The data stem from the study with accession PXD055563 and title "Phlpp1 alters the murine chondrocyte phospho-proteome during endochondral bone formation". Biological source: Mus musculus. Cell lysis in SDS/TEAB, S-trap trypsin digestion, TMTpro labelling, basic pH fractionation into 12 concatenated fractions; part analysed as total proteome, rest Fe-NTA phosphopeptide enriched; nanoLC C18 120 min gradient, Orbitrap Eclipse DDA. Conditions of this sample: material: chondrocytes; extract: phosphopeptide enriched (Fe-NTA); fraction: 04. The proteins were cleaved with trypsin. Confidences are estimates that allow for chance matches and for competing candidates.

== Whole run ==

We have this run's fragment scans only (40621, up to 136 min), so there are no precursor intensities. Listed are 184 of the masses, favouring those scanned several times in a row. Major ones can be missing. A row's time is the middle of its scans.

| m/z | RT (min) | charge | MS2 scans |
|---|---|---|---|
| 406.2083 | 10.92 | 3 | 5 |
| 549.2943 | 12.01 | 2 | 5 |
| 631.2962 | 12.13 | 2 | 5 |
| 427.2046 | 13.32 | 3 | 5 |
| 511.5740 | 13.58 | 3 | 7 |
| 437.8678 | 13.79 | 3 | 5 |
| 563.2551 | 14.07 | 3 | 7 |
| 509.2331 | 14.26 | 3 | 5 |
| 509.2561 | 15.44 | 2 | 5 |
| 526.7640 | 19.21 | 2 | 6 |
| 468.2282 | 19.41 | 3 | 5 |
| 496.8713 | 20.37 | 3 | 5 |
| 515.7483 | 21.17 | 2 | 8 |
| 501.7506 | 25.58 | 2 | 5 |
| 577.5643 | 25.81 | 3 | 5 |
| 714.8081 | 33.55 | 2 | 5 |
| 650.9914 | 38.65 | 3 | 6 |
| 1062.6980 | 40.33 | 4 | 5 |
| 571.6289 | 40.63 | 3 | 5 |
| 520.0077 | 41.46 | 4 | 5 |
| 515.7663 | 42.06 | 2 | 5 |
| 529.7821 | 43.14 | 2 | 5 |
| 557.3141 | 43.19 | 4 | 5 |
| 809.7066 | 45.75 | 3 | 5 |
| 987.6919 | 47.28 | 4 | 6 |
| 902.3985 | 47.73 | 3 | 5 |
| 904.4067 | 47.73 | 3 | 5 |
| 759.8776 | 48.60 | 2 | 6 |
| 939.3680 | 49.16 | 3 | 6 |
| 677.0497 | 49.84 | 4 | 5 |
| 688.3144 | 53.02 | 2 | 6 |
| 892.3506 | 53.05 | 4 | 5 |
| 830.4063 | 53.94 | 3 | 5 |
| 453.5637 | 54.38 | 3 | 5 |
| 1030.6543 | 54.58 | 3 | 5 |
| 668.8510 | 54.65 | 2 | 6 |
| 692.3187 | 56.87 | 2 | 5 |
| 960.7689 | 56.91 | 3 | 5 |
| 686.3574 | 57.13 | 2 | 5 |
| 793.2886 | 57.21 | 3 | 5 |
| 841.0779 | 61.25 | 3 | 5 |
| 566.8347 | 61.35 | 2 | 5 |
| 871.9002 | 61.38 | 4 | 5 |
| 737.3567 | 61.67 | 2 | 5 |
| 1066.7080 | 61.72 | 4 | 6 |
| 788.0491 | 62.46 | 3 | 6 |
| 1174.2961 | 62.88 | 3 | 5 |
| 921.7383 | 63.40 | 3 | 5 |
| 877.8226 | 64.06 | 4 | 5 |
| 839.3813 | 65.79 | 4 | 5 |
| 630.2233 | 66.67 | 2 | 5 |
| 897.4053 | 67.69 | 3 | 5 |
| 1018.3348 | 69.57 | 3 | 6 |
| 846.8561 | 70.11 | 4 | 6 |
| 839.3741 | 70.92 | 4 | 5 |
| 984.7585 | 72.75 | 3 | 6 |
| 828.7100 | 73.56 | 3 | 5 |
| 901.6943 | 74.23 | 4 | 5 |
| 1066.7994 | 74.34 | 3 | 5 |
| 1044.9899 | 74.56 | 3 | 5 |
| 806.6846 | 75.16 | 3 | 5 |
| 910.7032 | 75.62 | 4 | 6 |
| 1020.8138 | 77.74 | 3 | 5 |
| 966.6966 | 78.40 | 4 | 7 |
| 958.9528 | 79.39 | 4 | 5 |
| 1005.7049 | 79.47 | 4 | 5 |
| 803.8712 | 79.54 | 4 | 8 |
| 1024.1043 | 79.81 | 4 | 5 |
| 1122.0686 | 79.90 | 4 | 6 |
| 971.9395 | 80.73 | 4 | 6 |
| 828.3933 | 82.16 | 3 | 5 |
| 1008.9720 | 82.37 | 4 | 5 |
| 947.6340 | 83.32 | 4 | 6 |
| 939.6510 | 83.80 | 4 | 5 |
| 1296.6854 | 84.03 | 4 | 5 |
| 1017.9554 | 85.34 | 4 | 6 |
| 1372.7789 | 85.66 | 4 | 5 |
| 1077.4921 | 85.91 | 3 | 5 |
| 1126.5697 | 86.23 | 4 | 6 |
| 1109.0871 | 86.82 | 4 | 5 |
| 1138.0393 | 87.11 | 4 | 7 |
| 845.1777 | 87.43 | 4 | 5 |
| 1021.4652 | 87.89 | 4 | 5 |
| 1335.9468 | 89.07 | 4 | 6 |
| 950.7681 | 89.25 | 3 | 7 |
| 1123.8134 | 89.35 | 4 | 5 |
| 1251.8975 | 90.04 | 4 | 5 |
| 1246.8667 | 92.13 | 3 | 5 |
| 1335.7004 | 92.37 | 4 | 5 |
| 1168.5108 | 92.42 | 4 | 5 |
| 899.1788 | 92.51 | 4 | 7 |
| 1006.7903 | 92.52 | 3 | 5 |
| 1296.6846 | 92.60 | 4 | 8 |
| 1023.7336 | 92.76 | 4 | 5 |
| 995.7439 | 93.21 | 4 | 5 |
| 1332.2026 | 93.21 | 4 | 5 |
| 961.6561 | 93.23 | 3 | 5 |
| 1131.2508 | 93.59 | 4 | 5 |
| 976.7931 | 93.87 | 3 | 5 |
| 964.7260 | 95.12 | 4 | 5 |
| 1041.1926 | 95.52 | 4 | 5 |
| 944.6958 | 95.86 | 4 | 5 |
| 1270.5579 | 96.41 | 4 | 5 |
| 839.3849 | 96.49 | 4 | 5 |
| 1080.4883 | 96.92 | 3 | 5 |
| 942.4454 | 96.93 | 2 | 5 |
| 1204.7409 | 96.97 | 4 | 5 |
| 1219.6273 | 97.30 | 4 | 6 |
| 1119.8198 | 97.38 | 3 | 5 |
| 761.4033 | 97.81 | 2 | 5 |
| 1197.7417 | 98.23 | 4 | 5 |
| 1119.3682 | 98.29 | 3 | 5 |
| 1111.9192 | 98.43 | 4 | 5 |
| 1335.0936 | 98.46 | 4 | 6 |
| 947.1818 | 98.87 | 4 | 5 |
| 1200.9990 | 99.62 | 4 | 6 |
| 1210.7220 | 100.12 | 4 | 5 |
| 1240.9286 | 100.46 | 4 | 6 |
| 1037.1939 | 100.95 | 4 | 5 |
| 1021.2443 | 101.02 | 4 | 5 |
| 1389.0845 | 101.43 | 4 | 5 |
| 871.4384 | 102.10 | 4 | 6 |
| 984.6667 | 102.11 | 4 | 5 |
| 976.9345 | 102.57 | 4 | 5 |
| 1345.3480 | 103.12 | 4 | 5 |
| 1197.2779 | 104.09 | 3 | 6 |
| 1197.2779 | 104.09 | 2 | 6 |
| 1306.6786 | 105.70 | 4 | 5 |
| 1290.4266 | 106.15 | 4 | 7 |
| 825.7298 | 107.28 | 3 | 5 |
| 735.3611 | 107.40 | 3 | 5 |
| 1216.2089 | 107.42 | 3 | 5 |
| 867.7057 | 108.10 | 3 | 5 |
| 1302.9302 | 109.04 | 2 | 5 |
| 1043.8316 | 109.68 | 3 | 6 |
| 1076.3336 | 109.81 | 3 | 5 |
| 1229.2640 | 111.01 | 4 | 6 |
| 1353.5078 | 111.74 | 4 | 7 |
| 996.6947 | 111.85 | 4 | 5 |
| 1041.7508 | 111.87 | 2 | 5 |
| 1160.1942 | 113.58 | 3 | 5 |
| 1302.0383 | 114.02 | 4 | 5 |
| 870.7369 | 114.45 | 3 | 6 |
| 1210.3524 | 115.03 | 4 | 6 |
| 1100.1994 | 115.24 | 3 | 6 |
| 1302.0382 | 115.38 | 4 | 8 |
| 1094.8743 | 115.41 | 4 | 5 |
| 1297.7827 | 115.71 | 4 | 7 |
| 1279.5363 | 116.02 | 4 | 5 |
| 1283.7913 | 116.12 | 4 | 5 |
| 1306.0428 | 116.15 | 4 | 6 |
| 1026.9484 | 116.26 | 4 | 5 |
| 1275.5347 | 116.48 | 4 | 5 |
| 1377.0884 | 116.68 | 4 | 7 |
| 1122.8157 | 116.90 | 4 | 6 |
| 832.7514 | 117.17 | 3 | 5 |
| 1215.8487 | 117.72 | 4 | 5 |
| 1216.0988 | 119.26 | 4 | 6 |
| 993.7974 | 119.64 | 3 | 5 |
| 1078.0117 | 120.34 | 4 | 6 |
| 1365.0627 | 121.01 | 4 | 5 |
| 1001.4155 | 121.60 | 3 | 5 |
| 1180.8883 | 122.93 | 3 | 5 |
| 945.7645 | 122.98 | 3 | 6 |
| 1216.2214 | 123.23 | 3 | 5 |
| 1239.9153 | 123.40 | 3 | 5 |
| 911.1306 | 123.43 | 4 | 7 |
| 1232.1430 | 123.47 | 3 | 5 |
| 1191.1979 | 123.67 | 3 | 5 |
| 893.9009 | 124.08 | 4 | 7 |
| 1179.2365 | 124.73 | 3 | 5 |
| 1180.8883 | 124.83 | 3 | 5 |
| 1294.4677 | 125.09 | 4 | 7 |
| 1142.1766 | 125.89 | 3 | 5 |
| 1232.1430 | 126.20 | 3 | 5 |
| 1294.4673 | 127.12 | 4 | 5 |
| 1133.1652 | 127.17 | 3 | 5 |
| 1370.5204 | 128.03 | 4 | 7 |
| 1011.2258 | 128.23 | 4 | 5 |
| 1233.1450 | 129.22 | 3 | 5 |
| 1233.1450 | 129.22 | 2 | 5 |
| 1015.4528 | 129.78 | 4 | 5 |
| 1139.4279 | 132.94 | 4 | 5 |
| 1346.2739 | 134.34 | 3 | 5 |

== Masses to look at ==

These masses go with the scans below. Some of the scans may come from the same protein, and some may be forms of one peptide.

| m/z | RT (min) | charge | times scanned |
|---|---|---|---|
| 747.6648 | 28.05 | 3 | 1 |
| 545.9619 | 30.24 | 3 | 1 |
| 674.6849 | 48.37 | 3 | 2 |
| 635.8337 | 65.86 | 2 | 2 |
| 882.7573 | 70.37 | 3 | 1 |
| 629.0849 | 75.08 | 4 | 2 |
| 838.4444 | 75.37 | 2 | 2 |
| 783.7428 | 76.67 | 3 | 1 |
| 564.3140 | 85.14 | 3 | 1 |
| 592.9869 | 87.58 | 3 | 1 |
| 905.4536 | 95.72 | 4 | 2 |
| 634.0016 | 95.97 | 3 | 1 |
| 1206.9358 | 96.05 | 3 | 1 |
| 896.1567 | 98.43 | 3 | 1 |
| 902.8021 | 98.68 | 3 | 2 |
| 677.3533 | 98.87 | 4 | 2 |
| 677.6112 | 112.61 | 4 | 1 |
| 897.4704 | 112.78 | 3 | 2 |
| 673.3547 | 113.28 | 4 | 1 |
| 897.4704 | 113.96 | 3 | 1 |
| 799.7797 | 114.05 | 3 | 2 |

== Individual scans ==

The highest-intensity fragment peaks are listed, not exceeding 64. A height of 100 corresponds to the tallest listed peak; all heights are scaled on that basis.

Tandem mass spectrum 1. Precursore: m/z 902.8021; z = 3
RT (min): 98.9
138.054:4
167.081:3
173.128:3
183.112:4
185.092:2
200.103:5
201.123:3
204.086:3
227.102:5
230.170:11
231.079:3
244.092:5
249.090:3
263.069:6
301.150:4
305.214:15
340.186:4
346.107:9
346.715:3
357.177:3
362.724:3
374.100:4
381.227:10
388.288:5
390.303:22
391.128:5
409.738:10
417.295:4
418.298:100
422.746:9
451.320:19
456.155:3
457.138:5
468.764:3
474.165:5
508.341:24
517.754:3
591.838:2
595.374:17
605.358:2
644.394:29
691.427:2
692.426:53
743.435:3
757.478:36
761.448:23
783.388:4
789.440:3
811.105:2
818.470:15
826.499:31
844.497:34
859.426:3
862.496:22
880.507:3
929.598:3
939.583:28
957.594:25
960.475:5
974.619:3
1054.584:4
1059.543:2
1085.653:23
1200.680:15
Peptide: [+304.2071]-IPEISIQDM[+15.9949]TAQVTS[+79.9663]PSGK[+304.2071] (confidence 0.99)
From: Filamin-A (Flna, Q8BTM8)
Labelled peaks:
451.32 → y1
508.34 → y2
595.37 → y3
692.43 → y4
346.72 → y4(2+)
859.43 → y5
960.48 → y6
1059.54 → y7
418.30 → b1
644.39 → b3
757.48 → b4
957.59 → b6
1085.65 → b7
1200.68 → b8
761.45 → y5-H3PO4
381.23 → y5-H3PO4(2+)
862.50 → y6-H3PO4
826.50 → b5-H2O
939.58 → b6-H2O
390.30 → a1
929.60 → a6
167.08 → internal PS-H2O
173.13 → internal IS-CO
183.11 → internal IS-H2O
185.09 → internal PS
200.10 → internal AQ
201.12 → internal IS
227.10 → internal PE
231.08 → internal M[+15.9949]T-H2O
244.09 → internal QD
249.09 → internal M[+15.9949]T
263.07 → internal DM[+15.9949]
301.15 → internal TAQ
340.19 → internal PEI
357.18 → internal IQD
391.13 → internal QDM[+15.9949]
305.21 → cleaved tag

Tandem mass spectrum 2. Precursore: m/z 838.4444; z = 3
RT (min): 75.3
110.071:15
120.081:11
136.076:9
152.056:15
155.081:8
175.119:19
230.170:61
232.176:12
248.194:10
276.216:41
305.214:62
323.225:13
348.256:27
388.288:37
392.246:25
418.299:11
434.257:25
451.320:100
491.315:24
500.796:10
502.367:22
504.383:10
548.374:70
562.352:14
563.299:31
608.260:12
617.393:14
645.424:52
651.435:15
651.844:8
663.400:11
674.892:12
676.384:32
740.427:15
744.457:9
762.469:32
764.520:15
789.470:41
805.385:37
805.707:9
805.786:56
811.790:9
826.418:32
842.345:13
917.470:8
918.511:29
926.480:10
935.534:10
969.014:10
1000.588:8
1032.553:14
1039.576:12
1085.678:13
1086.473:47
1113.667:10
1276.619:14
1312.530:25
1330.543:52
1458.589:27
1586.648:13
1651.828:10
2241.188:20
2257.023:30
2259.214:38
Peptide: [+304.2071]-RAPSVANIGS[+79.9663]HC[+57.0215]DLSLK[+304.2071] (confidence 0.90)
From: Filamin-A (Flna, Q8BTM8)
Labelled peaks:
451.32 → y1
651.44 → y3
764.52 → y4
1039.58 → y6
1000.59 → b7
500.80 → b7(2+)
1113.67 → b8
651.84 → y9-H3PO4(2+)
805.39 → y11-H2O(2+)
1651.83 → b13-H3PO4
826.42 → b13-H3PO4(2+)
926.48 → b15-H3PO4(2+)
1085.68 → a8
805.79 → prec-H3PO4(3+)
110.07 → imm H
305.21 → cleaved tag

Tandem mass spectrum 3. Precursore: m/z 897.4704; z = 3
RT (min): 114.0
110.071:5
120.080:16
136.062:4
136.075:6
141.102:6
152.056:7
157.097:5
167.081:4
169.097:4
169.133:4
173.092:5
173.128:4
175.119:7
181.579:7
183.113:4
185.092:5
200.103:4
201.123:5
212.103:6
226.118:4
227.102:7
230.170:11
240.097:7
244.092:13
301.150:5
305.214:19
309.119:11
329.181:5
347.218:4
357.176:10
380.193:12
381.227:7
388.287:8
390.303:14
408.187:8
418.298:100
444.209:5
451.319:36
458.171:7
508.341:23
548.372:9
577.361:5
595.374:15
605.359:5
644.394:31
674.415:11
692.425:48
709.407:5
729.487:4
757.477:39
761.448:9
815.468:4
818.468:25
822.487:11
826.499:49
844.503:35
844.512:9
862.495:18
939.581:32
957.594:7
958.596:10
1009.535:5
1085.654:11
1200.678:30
Against scan 1, this peptide measures about 16.00 Da lighter. Shared peaks include that scan's b4, b6, b7, b8, y1, y2, y3 and y4.
Peptide: [+304.2071]-IPEISIQDMTAQVTS[+79.9663]PSGK[+304.2071] (confidence 0.98)
From: Filamin-A (Flna, Q8BTM8)
Labelled peaks:
451.32 → y1
508.34 → y2
595.37 → y3
692.43 → y4
418.30 → b1
644.39 → b3
757.48 → b4
844.51 → b5
957.59 → b6
1085.65 → b7
1200.68 → b8
577.36 → y3-H2O
674.42 → y4-H2O
761.45 → y5-H3PO4
381.23 → y5-H3PO4(2+)
862.50 → y6-H3PO4
826.50 → b5-H2O
939.58 → b6-H2O
390.30 → a1
729.49 → a4
157.10 → internal PS-CO
167.08 → internal PS-H2O
173.09 → internal TA
173.13 → internal IS-CO
183.11 → internal IS-H2O
185.09 → internal PS
200.10 → internal AQ
201.12 → internal IS
227.10 → internal PE
244.09 → internal QD
301.15 → internal TAQ
329.18 → internal SIQ
357.18 → internal IQD
444.21 → internal SIQD
305.21 → cleaved tag

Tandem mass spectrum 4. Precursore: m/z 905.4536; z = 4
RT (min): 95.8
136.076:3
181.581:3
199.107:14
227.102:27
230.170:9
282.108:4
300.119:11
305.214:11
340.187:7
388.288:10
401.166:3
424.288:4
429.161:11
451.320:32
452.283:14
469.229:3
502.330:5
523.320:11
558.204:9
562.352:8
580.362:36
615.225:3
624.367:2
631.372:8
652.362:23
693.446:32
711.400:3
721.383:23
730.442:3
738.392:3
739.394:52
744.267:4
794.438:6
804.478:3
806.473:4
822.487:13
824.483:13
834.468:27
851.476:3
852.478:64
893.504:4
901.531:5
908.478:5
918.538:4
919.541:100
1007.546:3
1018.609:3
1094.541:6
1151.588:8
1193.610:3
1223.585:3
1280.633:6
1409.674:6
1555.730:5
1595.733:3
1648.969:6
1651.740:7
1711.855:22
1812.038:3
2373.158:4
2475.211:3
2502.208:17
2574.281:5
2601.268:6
Peptide: [+304.2071]-FAESLPSDEEGENYS[+79.9663]K[+304.2071]EVPEIEK[+304.2071] (confidence 0.98)
From: Proenkephalin-A (Penk, P22005)
Labelled peaks:
451.32 → y1
580.36 → y2
693.45 → y3
822.49 → y4
919.54 → y5
1018.61 → y6
452.28 → b1
523.32 → b2
652.36 → b3
739.39 → b4
852.48 → b5
1151.59 → b8
1280.63 → b9
1409.67 → b10
1595.73 → b12
562.35 → y2-H2O
804.48 → y4-H2O
901.53 → y5-H2O
1648.97 → y9-H3PO4
1812.04 → y10-H3PO4
721.38 → b4-H2O
834.47 → b5-H2O
424.29 → a1
624.37 → a3
711.40 → a4
824.48 → a5
199.11 → internal PE-CO
227.10 → internal PE
282.11 → internal PSD-H2O
300.12 → internal PSD
340.19 → internal PEI
429.16 → internal PSDE
469.23 → internal PEIE
558.20 → internal PSDEE
615.23 → internal PSDEEG
136.08 → imm Y
305.21 → cleaved tag

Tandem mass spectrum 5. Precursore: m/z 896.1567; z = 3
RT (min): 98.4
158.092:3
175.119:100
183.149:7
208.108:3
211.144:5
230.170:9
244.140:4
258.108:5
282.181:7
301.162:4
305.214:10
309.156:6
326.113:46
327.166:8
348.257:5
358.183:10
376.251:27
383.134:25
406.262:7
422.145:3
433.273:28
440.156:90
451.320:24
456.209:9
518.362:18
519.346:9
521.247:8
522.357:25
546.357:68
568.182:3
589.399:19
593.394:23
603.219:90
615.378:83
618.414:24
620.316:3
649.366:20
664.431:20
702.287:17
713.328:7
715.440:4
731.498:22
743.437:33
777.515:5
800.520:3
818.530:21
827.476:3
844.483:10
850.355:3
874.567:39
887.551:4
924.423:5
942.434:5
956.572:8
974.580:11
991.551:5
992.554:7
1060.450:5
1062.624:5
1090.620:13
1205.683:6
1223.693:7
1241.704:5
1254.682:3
Peptide: [+304.2071]-TLVLSSS[+79.9663]PTSPTQEPLAAAK[+304.2071] (confidence 0.65); else [+304.2071]-TLVLSS[+79.9663]SPTSPTQEPLAAAK[+304.2071] (confidence 0.15); else [+304.2071]-TLVLSSSPTS[+79.9663]PTQEPLAAAK[+304.2071] (confidence 0.10)
Positional isomers that this scan does not fully resolve.
From: Rab-3A-interacting protein (Rab3ip, Q68EF0)
Labelled peaks for the first candidate:
451.32 → y1
522.36 → y2
593.39 → y3
664.43 → y4
777.52 → y5
874.57 → y6
406.26 → b1
519.35 → b2
618.41 → b3
731.50 → b4
818.53 → b5
800.52 → b5-H2O
887.55 → b6-H2O
974.58 → b7-H3PO4
282.18 → internal PLA
309.16 → internal PTQ-H2O
327.17 → internal PTQ
456.21 → internal PTQE
305.21 → cleaved tag

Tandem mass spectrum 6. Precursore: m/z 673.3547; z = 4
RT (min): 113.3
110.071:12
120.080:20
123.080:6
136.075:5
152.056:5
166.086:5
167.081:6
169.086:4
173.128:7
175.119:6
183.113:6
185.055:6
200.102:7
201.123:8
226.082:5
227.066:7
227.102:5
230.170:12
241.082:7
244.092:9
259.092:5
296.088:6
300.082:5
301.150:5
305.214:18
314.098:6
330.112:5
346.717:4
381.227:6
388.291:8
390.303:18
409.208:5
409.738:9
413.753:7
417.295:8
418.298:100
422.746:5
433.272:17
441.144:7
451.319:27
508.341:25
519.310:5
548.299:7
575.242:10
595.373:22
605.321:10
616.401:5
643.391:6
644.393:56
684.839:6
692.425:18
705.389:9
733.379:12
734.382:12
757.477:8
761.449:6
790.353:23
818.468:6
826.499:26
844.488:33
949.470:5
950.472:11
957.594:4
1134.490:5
Same neutral mass as scan 3, in a different charge state. Shared peaks include that scan's b1, b3, b4, b6, y1, y2, y3 and y4.
Peptide: [+304.2071]-IPEISIQDMTAQVTS[+79.9663]PSGK[+304.2071] (confidence 0.95)
From: Filamin-A (Flna, Q8BTM8)
Labelled peaks:
451.32 → y1
508.34 → y2
595.37 → y3
692.43 → y4
346.72 → y4(2+)
418.30 → b1
644.39 → b3
757.48 → b4
957.59 → b6
761.45 → y5-H3PO4
381.23 → y5-H3PO4(2+)
826.50 → b5-H2O
390.30 → a1
616.40 → a3
173.13 → internal IS-CO
183.11 → internal IS-H2O
200.10 → internal AQ
201.12 → internal IS
227.10 → internal PE
244.09 → internal QD
301.15 → internal TAQ
305.21 → cleaved tag

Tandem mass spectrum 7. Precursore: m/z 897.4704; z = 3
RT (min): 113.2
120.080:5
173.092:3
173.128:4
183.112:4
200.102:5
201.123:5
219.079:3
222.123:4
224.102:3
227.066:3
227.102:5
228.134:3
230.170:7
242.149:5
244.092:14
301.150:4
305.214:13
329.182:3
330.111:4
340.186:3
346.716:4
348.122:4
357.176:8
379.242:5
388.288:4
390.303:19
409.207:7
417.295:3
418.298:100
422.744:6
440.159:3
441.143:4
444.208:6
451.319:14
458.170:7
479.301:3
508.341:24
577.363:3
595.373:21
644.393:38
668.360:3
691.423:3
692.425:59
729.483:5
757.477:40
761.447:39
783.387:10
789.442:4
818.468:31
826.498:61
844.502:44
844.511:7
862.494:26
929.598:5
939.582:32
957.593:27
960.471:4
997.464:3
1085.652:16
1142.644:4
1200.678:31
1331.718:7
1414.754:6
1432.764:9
Same precursor as scan 3. The peaks in common include scan 3's b5, b6, b7, b8, y1, y2, y3 and y4.
Peptide: [+304.2071]-IPEISIQDMTAQVTS[+79.9663]PSGK[+304.2071] (confidence 0.98)
From: Filamin-A (Flna, Q8BTM8)
Labelled peaks:
451.32 → y1
508.34 → y2
595.37 → y3
692.43 → y4
346.72 → y4(2+)
960.47 → y6
418.30 → b1
644.39 → b3
757.48 → b4
844.51 → b5
957.59 → b6
1085.65 → b7
1200.68 → b8
1331.72 → b9
1432.76 → b10
577.36 → y3-H2O
761.45 → y5-H3PO4
862.49 → y6-H3PO4
826.50 → b5-H2O
939.58 → b6-H2O
1414.75 → b10-H2O
390.30 → a1
729.48 → a4
929.60 → a6
173.09 → internal TA
173.13 → internal IS-CO
183.11 → internal IS-H2O
200.10 → internal AQ
201.12 → internal IS
227.10 → internal PE
228.13 → internal QV
242.15 → internal IQ
244.09 → internal QD
301.15 → internal TAQ
329.18 → internal SIQ
330.11 → internal DMT-H2O
340.19 → internal PEI
348.12 → internal DMT
357.18 → internal IQD
444.21 → internal SIQD
668.36 → internal PEISIQ
305.21 → cleaved tag

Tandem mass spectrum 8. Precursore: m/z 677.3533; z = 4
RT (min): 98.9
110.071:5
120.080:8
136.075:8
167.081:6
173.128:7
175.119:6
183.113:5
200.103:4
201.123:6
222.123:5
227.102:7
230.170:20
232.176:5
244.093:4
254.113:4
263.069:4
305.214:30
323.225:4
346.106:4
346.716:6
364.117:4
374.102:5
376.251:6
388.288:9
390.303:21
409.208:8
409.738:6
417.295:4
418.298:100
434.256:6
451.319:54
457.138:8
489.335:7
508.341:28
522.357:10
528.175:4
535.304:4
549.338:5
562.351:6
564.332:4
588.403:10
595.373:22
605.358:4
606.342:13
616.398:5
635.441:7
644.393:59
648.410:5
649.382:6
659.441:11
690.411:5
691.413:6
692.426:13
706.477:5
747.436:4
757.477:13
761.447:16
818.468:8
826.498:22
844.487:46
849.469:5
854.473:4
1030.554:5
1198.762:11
Same neutral mass as scan 1, at another charge and at about the same time. Recurring here: scan 1's b1, b3, b4, y1, y2, y3, y4 and y4(2+).
Peptide: [+304.2071]-IPEISIQDM[+15.9949]TAQVTS[+79.9663]PSGK[+304.2071] (confidence 0.80); else [+304.2071]-IPEIS[+79.9663]IQDM[+15.9949]TAQVTSPSGK[+304.2071] (confidence 0.10)
Positional isomers that this scan does not fully resolve.
From: Filamin-A (Flna, Q8BTM8)
Labelled peaks for the first candidate:
451.32 → y1
508.34 → y2
595.37 → y3
692.43 → y4
346.72 → y4(2+)
418.30 → b1
644.39 → b3
757.48 → b4
761.45 → y5-H3PO4
826.50 → b5-H2O
390.30 → a1
616.40 → a3
173.13 → internal IS-CO
183.11 → internal IS-H2O
200.10 → internal AQ
201.12 → internal IS
227.10 → internal PE
244.09 → internal QD
263.07 → internal DM[+15.9949]
346.11 → internal DM[+15.9949]T-H2O
364.12 → internal DM[+15.9949]T
305.21 → cleaved tag

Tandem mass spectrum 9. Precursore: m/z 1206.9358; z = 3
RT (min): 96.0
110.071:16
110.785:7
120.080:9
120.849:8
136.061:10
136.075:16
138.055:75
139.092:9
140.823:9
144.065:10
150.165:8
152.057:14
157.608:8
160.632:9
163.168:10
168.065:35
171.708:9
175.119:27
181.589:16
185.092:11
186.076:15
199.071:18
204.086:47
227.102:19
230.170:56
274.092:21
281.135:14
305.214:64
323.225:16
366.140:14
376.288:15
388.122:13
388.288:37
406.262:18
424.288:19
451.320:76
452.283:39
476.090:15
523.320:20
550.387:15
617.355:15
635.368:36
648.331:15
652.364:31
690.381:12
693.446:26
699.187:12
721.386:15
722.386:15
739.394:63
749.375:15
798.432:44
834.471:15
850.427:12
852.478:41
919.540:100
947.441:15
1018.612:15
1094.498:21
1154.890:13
Same neutral mass as scan 4, in a different charge state and at about the same time. A modification may sit on another residue here, which would move the fragments between the two sites. The peaks in common include that scan's b2, b3, b4, b5, y1, y3, y5 and y6.
Peptide: [+304.2071]-FAESLPS[+79.9663]DEEGENYSK[+304.2071]EVPEIEK[+304.2071] (confidence 0.60); else [+304.2071]-FAESLPSDEEGENYS[+79.9663]K[+304.2071]EVPEIEK[+304.2071] (confidence 0.15); else [+304.2071]-FAESLPSDEEGENY[+79.9663]SK[+304.2071]EVPEIEK[+304.2071] (confidence 0.10)
Positional isomers that this scan does not fully resolve.
From: Proenkephalin-A (Penk, P22005)
Labelled peaks for the first candidate:
451.32 → y1
693.45 → y3
919.54 → y5
1018.61 → y6
452.28 → b1
523.32 → b2
652.36 → b3
739.39 → b4
852.48 → b5
721.39 → b4-H2O
834.47 → b5-H2O
424.29 → a1
120.08 → imm F
136.08 → imm Y
305.21 → cleaved tag

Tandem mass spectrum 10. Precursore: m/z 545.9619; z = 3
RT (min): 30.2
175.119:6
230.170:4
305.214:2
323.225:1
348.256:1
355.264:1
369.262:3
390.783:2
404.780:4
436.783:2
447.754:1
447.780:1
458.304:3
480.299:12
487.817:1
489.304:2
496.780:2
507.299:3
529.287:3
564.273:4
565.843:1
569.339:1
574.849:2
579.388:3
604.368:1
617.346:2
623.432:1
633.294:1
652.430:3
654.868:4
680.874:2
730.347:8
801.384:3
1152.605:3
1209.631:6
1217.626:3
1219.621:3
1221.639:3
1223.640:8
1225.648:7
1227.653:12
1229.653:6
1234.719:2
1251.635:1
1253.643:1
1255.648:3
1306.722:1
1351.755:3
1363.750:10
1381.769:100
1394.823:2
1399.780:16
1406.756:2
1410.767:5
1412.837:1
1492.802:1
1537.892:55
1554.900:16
Peptide: [+304.2071]-K[+304.2071]APS[+79.9663]SSSQR (confidence 0.90)
From: 116 kDa U5 small nuclear ribonucleoprotein component (Eftud2, O08810)
Labelled peaks:
175.12 → y1
564.27 → y5
369.26 → b1(2+)
404.78 → b2(2+)
633.29 → y6-H3PO4
730.35 → y7-H3PO4
801.38 → y8-H3PO4
487.82 → b4-H3PO4(2+)
1229.65 → b6-NH3
574.85 → b6-H3PO4(2+)
305.21 → cleaved tag

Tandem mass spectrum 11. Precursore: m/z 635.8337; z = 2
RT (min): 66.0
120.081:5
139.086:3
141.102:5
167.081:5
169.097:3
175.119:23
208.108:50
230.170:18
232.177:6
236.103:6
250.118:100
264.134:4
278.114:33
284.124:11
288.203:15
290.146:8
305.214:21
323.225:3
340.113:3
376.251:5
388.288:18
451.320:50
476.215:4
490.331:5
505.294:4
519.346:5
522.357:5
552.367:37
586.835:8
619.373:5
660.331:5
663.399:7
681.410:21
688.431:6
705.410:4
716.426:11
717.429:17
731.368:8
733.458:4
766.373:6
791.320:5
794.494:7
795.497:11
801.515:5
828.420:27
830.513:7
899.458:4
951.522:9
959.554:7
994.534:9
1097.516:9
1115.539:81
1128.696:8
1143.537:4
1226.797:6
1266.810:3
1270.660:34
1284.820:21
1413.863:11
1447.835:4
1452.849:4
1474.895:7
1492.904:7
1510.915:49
Peptide: [+304.2071]-AEISFEDR (confidence 0.90)
From: Filamin-A (Flna, Q8BTM8)
Labelled peaks:
175.12 → y1
290.15 → y2
766.37 → y6
376.25 → b1
505.29 → b2
705.41 → b4
1270.66 → prec
120.08 → imm F
305.21 → cleaved tag

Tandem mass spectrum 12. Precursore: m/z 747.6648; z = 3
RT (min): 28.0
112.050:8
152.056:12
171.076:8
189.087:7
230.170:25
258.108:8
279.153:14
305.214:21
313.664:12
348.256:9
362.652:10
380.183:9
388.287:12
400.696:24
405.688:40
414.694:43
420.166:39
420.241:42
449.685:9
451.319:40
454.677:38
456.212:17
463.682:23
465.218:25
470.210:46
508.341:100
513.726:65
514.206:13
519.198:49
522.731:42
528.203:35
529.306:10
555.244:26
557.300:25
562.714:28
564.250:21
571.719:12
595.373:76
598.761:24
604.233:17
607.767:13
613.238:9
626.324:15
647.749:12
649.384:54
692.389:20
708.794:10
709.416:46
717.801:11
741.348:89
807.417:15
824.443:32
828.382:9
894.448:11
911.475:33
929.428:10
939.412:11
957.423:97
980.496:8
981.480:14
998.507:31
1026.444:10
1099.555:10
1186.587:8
Peptide: [+304.2071]-DHS[+79.9663]DSESTSSDNSGK[+304.2071] (confidence 0.95)
From: Lysine-specific demethylase 6A (Kdm6a, O70546)
Labelled peaks:
451.32 → y1
508.34 → y2
595.37 → y3
709.42 → y4
824.44 → y5
911.48 → y6
998.51 → y7
1099.56 → y8
1186.59 → y9
420.24 → b1
557.30 → b2
279.15 → b2(2+)
362.65 → b3(2+)
420.17 → b4(2+)
463.68 → b5(2+)
528.20 → b6(2+)
571.72 → b7(2+)
692.39 → y4-NH3
807.42 → y5-NH3
894.45 → y6-NH3
980.50 → y7-H2O
981.48 → y7-NH3
626.32 → b3-H3PO4
313.66 → b3-H3PO4(2+)
741.35 → b4-H3PO4
828.38 → b5-H3PO4
414.69 → b5-H3PO4(2+)
454.68 → b5-H2O(2+)
957.42 → b6-H3PO4
519.20 → b6-H2O(2+)
522.73 → b7-H3PO4(2+)
562.71 → b7-H2O(2+)
613.24 → b8-H2O(2+)
717.80 → b11-H3PO4(2+)
529.31 → a2
171.08 → internal ST-H2O
189.09 → internal ST
305.21 → cleaved tag

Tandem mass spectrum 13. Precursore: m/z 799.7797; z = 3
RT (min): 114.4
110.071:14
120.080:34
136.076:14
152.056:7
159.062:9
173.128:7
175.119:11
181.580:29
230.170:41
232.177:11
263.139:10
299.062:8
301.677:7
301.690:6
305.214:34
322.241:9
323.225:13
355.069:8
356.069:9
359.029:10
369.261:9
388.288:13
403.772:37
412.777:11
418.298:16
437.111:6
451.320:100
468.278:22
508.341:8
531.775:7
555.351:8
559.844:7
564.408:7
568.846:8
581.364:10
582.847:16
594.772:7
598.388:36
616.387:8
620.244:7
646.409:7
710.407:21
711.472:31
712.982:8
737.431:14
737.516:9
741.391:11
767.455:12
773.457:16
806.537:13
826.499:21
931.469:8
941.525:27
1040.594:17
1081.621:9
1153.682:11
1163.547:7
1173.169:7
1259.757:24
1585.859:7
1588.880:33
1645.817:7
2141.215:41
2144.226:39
Peptide: [+304.2071]-K[+304.2071]S[+79.9663]PNELVDDLFK[+304.2071] (confidence 0.99)
From: NSFL1 cofactor p47 (Nsfl1c, Q9CZ44)
Labelled peaks:
451.32 → y1
598.39 → y2
711.47 → y3
826.50 → y4
941.53 → y5
1040.59 → y6
1153.68 → y7
737.52 → b1
369.26 → b1(2+)
581.36 → y2-NH3
806.54 → b2-H3PO4
403.77 → b2-H3PO4(2+)
1259.76 → b6-H3PO4
737.43 → b8-H3PO4(2+)
1588.88 → b9-H3PO4
120.08 → imm F
305.21 → cleaved tag

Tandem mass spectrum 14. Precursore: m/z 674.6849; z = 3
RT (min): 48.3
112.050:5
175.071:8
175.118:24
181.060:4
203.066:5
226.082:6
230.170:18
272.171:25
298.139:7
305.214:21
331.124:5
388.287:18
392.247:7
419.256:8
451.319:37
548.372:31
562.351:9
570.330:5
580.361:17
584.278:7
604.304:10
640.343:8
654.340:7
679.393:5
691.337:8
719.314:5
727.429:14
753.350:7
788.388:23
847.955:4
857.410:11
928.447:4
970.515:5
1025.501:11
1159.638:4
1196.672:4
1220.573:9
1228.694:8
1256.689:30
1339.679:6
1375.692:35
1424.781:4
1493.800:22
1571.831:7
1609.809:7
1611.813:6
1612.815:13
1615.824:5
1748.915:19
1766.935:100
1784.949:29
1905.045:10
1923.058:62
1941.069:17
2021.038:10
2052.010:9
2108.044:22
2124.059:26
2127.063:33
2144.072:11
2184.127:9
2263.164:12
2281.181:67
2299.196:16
Peptide: [+304.2071]-STVSVDREES[+79.9663]PK[+304.2071] (confidence 0.90)
From: Solute carrier family 22 member 4 (Slc22a4, Q9Z306)
Labelled peaks:
451.32 → y1
548.37 → y2
392.25 → b1
679.39 → b4
654.34 → b9(2+)
305.21 → cleaved tag

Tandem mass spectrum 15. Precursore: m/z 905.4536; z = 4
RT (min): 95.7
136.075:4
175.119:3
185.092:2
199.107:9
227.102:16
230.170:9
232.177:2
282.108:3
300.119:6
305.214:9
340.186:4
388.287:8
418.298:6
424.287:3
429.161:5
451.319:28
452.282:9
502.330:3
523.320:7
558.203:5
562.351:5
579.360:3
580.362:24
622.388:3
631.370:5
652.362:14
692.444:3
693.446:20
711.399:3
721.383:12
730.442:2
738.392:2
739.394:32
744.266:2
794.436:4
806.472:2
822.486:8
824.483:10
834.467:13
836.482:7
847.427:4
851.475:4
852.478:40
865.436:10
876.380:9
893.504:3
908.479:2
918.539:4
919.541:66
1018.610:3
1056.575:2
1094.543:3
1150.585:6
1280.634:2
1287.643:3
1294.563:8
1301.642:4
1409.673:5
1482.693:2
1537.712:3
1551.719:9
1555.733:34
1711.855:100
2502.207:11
The same precursor as scan 4 and at about the same time. Shared peaks include that scan's b9, b10, y1, y2, y3, y4, y5 and y6.
Peptide: [+304.2071]-FAESLPSDEEGENYS[+79.9663]K[+304.2071]EVPEIEK[+304.2071] (confidence 0.98)
From: Proenkephalin-A (Penk, P22005)
Labelled peaks:
451.32 → y1
580.36 → y2
693.45 → y3
822.49 → y4
919.54 → y5
1018.61 → y6
452.28 → b1
523.32 → b2
652.36 → b3
739.39 → b4
852.48 → b5
1280.63 → b9
1409.67 → b10
562.35 → y2-H2O
1056.58 → y13-H3PO4(2+)
721.38 → b4-H2O
834.47 → b5-H2O
1301.64 → b18-H3PO4(2+)
424.29 → a1
711.40 → a4
824.48 → a5
185.09 → internal PS
199.11 → internal PE-CO
227.10 → internal PE
282.11 → internal PSD-H2O
300.12 → internal PSD
340.19 → internal PEI
429.16 → internal PSDE
558.20 → internal PSDEE
136.08 → imm Y
305.21 → cleaved tag

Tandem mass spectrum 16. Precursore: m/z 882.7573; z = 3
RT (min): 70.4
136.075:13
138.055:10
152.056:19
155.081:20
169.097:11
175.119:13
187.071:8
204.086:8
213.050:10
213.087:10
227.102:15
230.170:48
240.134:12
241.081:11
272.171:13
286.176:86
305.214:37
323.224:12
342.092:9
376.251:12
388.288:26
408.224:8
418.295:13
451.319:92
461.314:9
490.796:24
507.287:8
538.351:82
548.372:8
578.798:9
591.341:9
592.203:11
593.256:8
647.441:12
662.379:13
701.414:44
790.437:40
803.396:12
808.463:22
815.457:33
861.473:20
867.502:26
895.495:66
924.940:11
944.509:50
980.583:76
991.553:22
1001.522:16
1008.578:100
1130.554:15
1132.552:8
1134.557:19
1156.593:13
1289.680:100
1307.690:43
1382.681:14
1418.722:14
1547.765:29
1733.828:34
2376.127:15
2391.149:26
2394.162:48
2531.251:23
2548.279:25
Peptide: [+304.2071]-RFAESLPS[+79.9663]DEEGENYSK[+304.2071] (confidence 0.99)
From: Proenkephalin-A (Penk, P22005)
Labelled peaks:
451.32 → y1
538.35 → y2
701.41 → y3
815.46 → y4
1001.52 → y6
1130.55 → y7
461.31 → b1
808.46 → b4
895.50 → b5
1008.58 → b6
991.55 → b6-NH3
1289.68 → b9-H3PO4
1418.72 → b10-H3PO4
1547.77 → b11-H3PO4
1733.83 → b13-H3PO4
867.50 → a5
980.58 → a6
187.07 → internal EG
136.08 → imm Y
305.21 → cleaved tag

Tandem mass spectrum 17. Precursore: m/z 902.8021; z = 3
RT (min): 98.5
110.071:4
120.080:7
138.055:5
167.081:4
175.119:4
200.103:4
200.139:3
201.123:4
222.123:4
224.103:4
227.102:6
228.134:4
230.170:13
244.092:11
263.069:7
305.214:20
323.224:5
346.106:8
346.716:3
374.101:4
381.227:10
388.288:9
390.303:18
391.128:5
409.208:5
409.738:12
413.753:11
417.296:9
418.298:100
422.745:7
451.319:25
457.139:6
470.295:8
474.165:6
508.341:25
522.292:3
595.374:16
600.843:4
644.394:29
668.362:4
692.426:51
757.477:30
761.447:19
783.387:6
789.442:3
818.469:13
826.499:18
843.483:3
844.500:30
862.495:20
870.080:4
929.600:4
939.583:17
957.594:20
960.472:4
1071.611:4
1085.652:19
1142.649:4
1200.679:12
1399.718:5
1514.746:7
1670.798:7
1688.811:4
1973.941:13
Same precursor as scan 1 and at about the same time. Recurring here: scan 1's b7, b8, y1, y2, y3, y4, y4(2+) and y6.
Peptide: [+304.2071]-IPEISIQDM[+15.9949]TAQVTS[+79.9663]PSGK[+304.2071] (confidence 0.99)
From: Filamin-A (Flna, Q8BTM8)
Labelled peaks:
451.32 → y1
508.34 → y2
595.37 → y3
692.43 → y4
346.72 → y4(2+)
960.47 → y6
418.30 → b1
644.39 → b3
757.48 → b4
957.59 → b6
1085.65 → b7
1200.68 → b8
761.45 → y5-H3PO4
381.23 → y5-H3PO4(2+)
862.50 → y6-H3PO4
826.50 → b5-H2O
939.58 → b6-H2O
390.30 → a1
929.60 → a6
200.10 → internal AQ
200.14 → internal QV-CO
201.12 → internal IS
227.10 → internal PE
228.13 → internal QV
244.09 → internal QD
263.07 → internal DM[+15.9949]
391.13 → internal QDM[+15.9949]
668.36 → internal PEISIQ
305.21 → cleaved tag

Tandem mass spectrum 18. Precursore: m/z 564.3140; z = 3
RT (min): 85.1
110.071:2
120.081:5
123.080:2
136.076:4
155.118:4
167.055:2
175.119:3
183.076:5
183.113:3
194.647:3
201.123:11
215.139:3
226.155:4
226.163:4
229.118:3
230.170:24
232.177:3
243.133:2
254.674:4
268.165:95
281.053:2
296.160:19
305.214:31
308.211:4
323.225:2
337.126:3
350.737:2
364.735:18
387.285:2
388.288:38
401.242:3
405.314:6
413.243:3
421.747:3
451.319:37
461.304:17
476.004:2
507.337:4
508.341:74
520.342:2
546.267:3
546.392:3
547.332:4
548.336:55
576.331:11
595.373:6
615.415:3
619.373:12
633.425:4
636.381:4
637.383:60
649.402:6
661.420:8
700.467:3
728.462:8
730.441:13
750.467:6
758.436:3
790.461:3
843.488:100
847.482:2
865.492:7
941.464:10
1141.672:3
Peptide: [+42.0106]-AS[+79.9663]LK[+304.2071]DLEGK[+304.2071] (confidence 0.99)
From: Fatty acid-binding protein 5 (Fabp5, Q05816)
Labelled peaks:
451.32 → y1
226.16 → y1(2+)
508.34 → y2
254.67 → y2(2+)
637.38 → y3
750.47 → y4
865.49 → y5
649.40 → y6(2+)
281.05 → b2
941.46 → b5
619.37 → y3-H2O
847.48 → y5-H2O
183.08 → b2-H3PO4
296.16 → b3-H3PO4
728.46 → b4-H3PO4
364.74 → b4-H3PO4(2+)
843.49 → b5-H3PO4
201.12 → internal DL-CO
215.14 → internal LE-CO
229.12 → internal DL
243.13 → internal LE
520.34 → internal K[+304.2071]D-CO
546.39 → internal LK[+304.2071]
548.34 → internal K[+304.2071]D
661.42 → internal LK[+304.2071]D
790.46 → internal K[+304.2071]DLE
305.21 → cleaved tag

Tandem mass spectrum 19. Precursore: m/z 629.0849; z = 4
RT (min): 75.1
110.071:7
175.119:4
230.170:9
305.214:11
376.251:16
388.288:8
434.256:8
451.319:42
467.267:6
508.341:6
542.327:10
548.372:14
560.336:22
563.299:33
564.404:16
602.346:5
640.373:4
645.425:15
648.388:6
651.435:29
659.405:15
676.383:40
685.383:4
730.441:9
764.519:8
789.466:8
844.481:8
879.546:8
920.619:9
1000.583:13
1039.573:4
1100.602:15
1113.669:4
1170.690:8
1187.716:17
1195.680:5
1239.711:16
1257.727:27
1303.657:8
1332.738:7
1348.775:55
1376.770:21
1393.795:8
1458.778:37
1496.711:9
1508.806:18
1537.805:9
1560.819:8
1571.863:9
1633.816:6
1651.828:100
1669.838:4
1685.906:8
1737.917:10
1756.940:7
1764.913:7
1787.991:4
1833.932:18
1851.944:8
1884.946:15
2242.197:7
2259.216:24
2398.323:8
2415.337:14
Same neutral mass as scan 2, in a different charge state and at about the same time. The peaks in common include that scan's b7, b8, y1, y3, y4 and y6.
Peptide: [+304.2071]-RAPSVANIGS[+79.9663]HC[+57.0215]DLSLK[+304.2071] (confidence 0.98)
From: Filamin-A (Flna, Q8BTM8)
Labelled peaks:
451.32 → y1
564.40 → y2
651.44 → y3
764.52 → y4
879.55 → y5
1039.57 → y6
1000.58 → b7
1113.67 → b8
1170.69 → b9
1496.71 → y10-NH3
1239.71 → b10-H3PO4
1376.77 → b11-H3PO4
1651.83 → b13-H3PO4
1764.91 → b14-H3PO4
1851.94 → b15-H3PO4
110.07 → imm H
305.21 → cleaved tag

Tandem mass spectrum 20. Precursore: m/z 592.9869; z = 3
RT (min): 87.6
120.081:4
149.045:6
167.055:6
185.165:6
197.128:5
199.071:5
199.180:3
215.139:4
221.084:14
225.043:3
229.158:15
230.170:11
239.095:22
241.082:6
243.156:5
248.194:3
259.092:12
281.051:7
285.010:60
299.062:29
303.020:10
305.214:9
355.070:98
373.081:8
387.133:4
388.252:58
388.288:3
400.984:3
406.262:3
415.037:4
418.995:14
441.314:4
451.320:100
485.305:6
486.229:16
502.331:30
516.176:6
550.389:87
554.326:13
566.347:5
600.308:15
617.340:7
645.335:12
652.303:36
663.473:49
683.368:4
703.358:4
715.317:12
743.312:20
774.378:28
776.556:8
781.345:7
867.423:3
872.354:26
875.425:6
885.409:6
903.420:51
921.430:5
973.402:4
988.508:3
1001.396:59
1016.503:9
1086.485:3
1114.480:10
Peptide: [+304.2071]-T[+79.9663]PC[+57.0215]EEILVK[+304.2071] (confidence 0.99)
From: Filamin-A (Flna, Q8BTM8)
Labelled peaks:
451.32 → y1
550.39 → y2
663.47 → y3
776.56 → y4
486.23 → b1
743.31 → b3
872.35 → b4
1001.40 → b5
1114.48 → b6
485.31 → b2-H3PO4
645.34 → b3-H3PO4
774.38 → b4-H3PO4
903.42 → b5-H3PO4
1016.50 → b6-H3PO4
715.32 → a3
973.40 → a5
1086.49 → a6
241.08 → internal EE-H2O
259.09 → internal EE
387.13 → internal PC[+57.0215]E
516.18 → internal PC[+57.0215]EE
305.21 → cleaved tag

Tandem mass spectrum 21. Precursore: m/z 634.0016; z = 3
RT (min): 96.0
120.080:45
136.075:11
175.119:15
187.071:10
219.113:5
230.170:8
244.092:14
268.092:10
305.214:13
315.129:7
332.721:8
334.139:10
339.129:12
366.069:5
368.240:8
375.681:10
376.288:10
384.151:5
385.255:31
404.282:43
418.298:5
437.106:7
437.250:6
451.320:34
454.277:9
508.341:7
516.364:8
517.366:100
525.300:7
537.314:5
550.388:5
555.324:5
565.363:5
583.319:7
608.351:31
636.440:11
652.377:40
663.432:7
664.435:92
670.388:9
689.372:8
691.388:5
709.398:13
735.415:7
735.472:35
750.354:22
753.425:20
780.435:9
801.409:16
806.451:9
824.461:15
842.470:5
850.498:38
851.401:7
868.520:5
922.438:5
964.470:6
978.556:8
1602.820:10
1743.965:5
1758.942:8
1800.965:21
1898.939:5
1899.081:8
Peptide: [+304.2071]-VLFADQATPTS[+79.9663]PIR (confidence 0.98)
From: Filamin-A (Flna, Q8BTM8)
Labelled peaks:
175.12 → y1
385.26 → y3
750.35 → y6
375.68 → y6(2+)
851.40 → y7
922.44 → y8
404.28 → b1
517.37 → b2
664.44 → b3
735.47 → b4
850.50 → b5
978.56 → b6
454.28 → y4-H3PO4
555.32 → y5-H3PO4
652.38 → y6-H3PO4
753.43 → y7-H3PO4
824.46 → y8-H3PO4
376.29 → a1
636.44 → a3
187.07 → internal AD
219.11 → internal FA
244.09 → internal DQ
315.13 → internal ADQ
334.14 → internal FAD
120.08 → imm F
305.21 → cleaved tag

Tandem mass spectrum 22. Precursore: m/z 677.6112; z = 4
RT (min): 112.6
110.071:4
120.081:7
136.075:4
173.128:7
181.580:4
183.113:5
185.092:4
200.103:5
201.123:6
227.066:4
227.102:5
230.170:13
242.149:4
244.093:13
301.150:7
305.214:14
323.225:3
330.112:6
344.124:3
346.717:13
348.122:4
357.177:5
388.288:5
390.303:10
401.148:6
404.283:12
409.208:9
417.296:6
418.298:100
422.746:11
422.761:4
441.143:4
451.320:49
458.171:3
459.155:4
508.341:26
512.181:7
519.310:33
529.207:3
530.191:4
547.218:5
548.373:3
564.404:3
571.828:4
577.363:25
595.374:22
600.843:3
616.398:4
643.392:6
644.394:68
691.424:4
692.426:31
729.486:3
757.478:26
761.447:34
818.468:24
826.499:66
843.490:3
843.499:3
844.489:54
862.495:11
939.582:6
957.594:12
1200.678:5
Peptide: [+304.2071]-IPEISIQDM[+15.9949]TAQVTS[+79.9663]PSGK[+304.2071] via the M+1 peak (confidence 0.85)
From: Filamin-A (Flna, Q8BTM8)
Labelled peaks:
451.32 → y1
508.34 → y2
595.37 → y3
692.43 → y4
346.72 → y4(2+)
418.30 → b1
644.39 → b3
757.48 → b4
957.59 → b6
1200.68 → b8
577.36 → y3-H2O
761.45 → y5-H3PO4
862.50 → y6-H3PO4
826.50 → b5-H2O
939.58 → b6-H2O
390.30 → a1
616.40 → a3
729.49 → a4
173.13 → internal IS-CO
183.11 → internal IS-H2O
185.09 → internal PS
200.10 → internal AQ
201.12 → internal IS
227.10 → internal PE
242.15 → internal IQ
244.09 → internal QD
301.15 → internal TAQ
357.18 → internal IQD
305.21 → cleaved tag

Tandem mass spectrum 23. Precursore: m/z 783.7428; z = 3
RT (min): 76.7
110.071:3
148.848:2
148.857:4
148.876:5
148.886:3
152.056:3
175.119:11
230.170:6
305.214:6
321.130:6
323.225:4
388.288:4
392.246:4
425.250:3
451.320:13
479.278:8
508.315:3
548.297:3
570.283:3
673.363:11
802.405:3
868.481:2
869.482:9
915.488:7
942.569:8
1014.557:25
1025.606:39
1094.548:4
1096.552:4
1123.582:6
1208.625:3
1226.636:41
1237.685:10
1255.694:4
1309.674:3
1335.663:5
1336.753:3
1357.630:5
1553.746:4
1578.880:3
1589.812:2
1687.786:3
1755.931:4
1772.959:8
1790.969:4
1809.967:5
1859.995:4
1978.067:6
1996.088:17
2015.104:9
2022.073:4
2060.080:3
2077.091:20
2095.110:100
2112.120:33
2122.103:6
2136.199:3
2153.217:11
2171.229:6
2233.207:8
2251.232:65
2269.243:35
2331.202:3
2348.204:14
Peptide: [+304.2071]-SSPPLRT[+79.9663]PDVLESSGPAVR (confidence 0.98)
From: Ribosomal protein S6 kinase alpha-4 (Rps6ka4, Q9Z2B9)
Labelled peaks:
175.12 → y1
673.36 → y7
802.41 → y8
915.49 → y9
1014.56 → y10
1226.64 → y12
392.25 → b1
479.28 → b2
942.57 → b6
1123.58 → b7
1335.66 → b9
425.25 → y4-NH3
1208.63 → y12-H2O
1309.67 → y13-H3PO4
1772.96 → y17-H3PO4
1860.00 → y18-H3PO4
1025.61 → b7-H3PO4
1237.69 → b9-H3PO4
1336.75 → b10-H3PO4
1578.88 → b12-H3PO4
1809.97 → b15-H3PO4
1978.07 → b17-H3PO4
305.21 → cleaved tag

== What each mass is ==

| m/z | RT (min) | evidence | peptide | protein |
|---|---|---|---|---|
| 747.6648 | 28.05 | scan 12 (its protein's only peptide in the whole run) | [+304.2071]-DHS[+79.9663]DSESTSSDNSGK[+304.2071] | Kdm6a (rests on one peptide) |
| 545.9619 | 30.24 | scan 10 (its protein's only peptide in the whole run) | [+304.2071]-K[+304.2071]APS[+79.9663]SSSQR | Eftud2 (rests on one peptide) |
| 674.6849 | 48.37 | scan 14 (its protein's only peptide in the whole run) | [+304.2071]-STVSVDREES[+79.9663]PK[+304.2071] | Slc22a4 (rests on one peptide) |
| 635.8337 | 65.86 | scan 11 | [+304.2071]-AEISFEDR | Flna |
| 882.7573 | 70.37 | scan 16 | [+304.2071]-RFAESLPS[+79.9663]DEEGENYSK[+304.2071] | Penk |
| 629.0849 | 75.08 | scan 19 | [+304.2071]-RAPSVANIGS[+79.9663]HC[+57.0215]DLSLK[+304.2071] | Flna |
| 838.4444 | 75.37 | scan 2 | [+304.2071]-RAPSVANIGS[+79.9663]HC[+57.0215]DLSLK[+304.2071] | Flna |
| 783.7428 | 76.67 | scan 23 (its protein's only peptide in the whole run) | [+304.2071]-SSPPLRT[+79.9663]PDVLESSGPAVR | Rps6ka4 (rests on one peptide) |
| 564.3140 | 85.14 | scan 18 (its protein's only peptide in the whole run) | [+42.0106]-AS[+79.9663]LK[+304.2071]DLEGK[+304.2071] | Fabp5 (rests on one peptide) |
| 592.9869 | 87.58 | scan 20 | [+304.2071]-T[+79.9663]PC[+57.0215]EEILVK[+304.2071] | Flna |
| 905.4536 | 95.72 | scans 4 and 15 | [+304.2071]-FAESLPSDEEGENYS[+79.9663]K[+304.2071]EVPEIEK[+304.2071] | Penk |
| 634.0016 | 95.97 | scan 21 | [+304.2071]-VLFADQATPTS[+79.9663]PIR | Flna |
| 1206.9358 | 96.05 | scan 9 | [+304.2071]-FAESLPS[+79.9663]DEEGENYSK[+304.2071]EVPEIEK[+304.2071] (site uncertain) | Penk |
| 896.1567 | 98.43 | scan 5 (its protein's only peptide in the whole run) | [+304.2071]-TLVLSSS[+79.9663]PTSPTQEPLAAAK[+304.2071] (site uncertain) | Rab3ip (rests on one peptide) |
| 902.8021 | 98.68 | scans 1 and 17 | [+304.2071]-IPEISIQDM[+15.9949]TAQVTS[+79.9663]PSGK[+304.2071] | Flna |
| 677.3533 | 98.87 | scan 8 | [+304.2071]-IPEISIQDM[+15.9949]TAQVTS[+79.9663]PSGK[+304.2071] (site uncertain) | Flna |
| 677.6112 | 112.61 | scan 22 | [+304.2071]-IPEISIQDM[+15.9949]TAQVTS[+79.9663]PSGK[+304.2071] via the M+1 peak | Flna |
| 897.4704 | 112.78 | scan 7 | [+304.2071]-IPEISIQDMTAQVTS[+79.9663]PSGK[+304.2071] | Flna |
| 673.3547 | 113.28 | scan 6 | [+304.2071]-IPEISIQDMTAQVTS[+79.9663]PSGK[+304.2071] | Flna |
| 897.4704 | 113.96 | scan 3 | [+304.2071]-IPEISIQDMTAQVTS[+79.9663]PSGK[+304.2071] | Flna |
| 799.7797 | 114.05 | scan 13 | [+304.2071]-K[+304.2071]S[+79.9663]PNELVDDLFK[+304.2071] | Nsfl1c |

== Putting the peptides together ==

- Scans 1, 2, 3, 6, 7, 8, 11, 17, 19, 20, 21 and 22: 5 peptides of Filamin-A (Flna, Q8BTM8). These scans cover residues 850-863, 2149-2184, 2281-2288 and 2599-2607 of its 2647 residues.
- Scans 4, 9, 15 and 16: 2 peptides of Proenkephalin-A (Penk, P22005). These scans cover residues 237-260 of its 268 residues.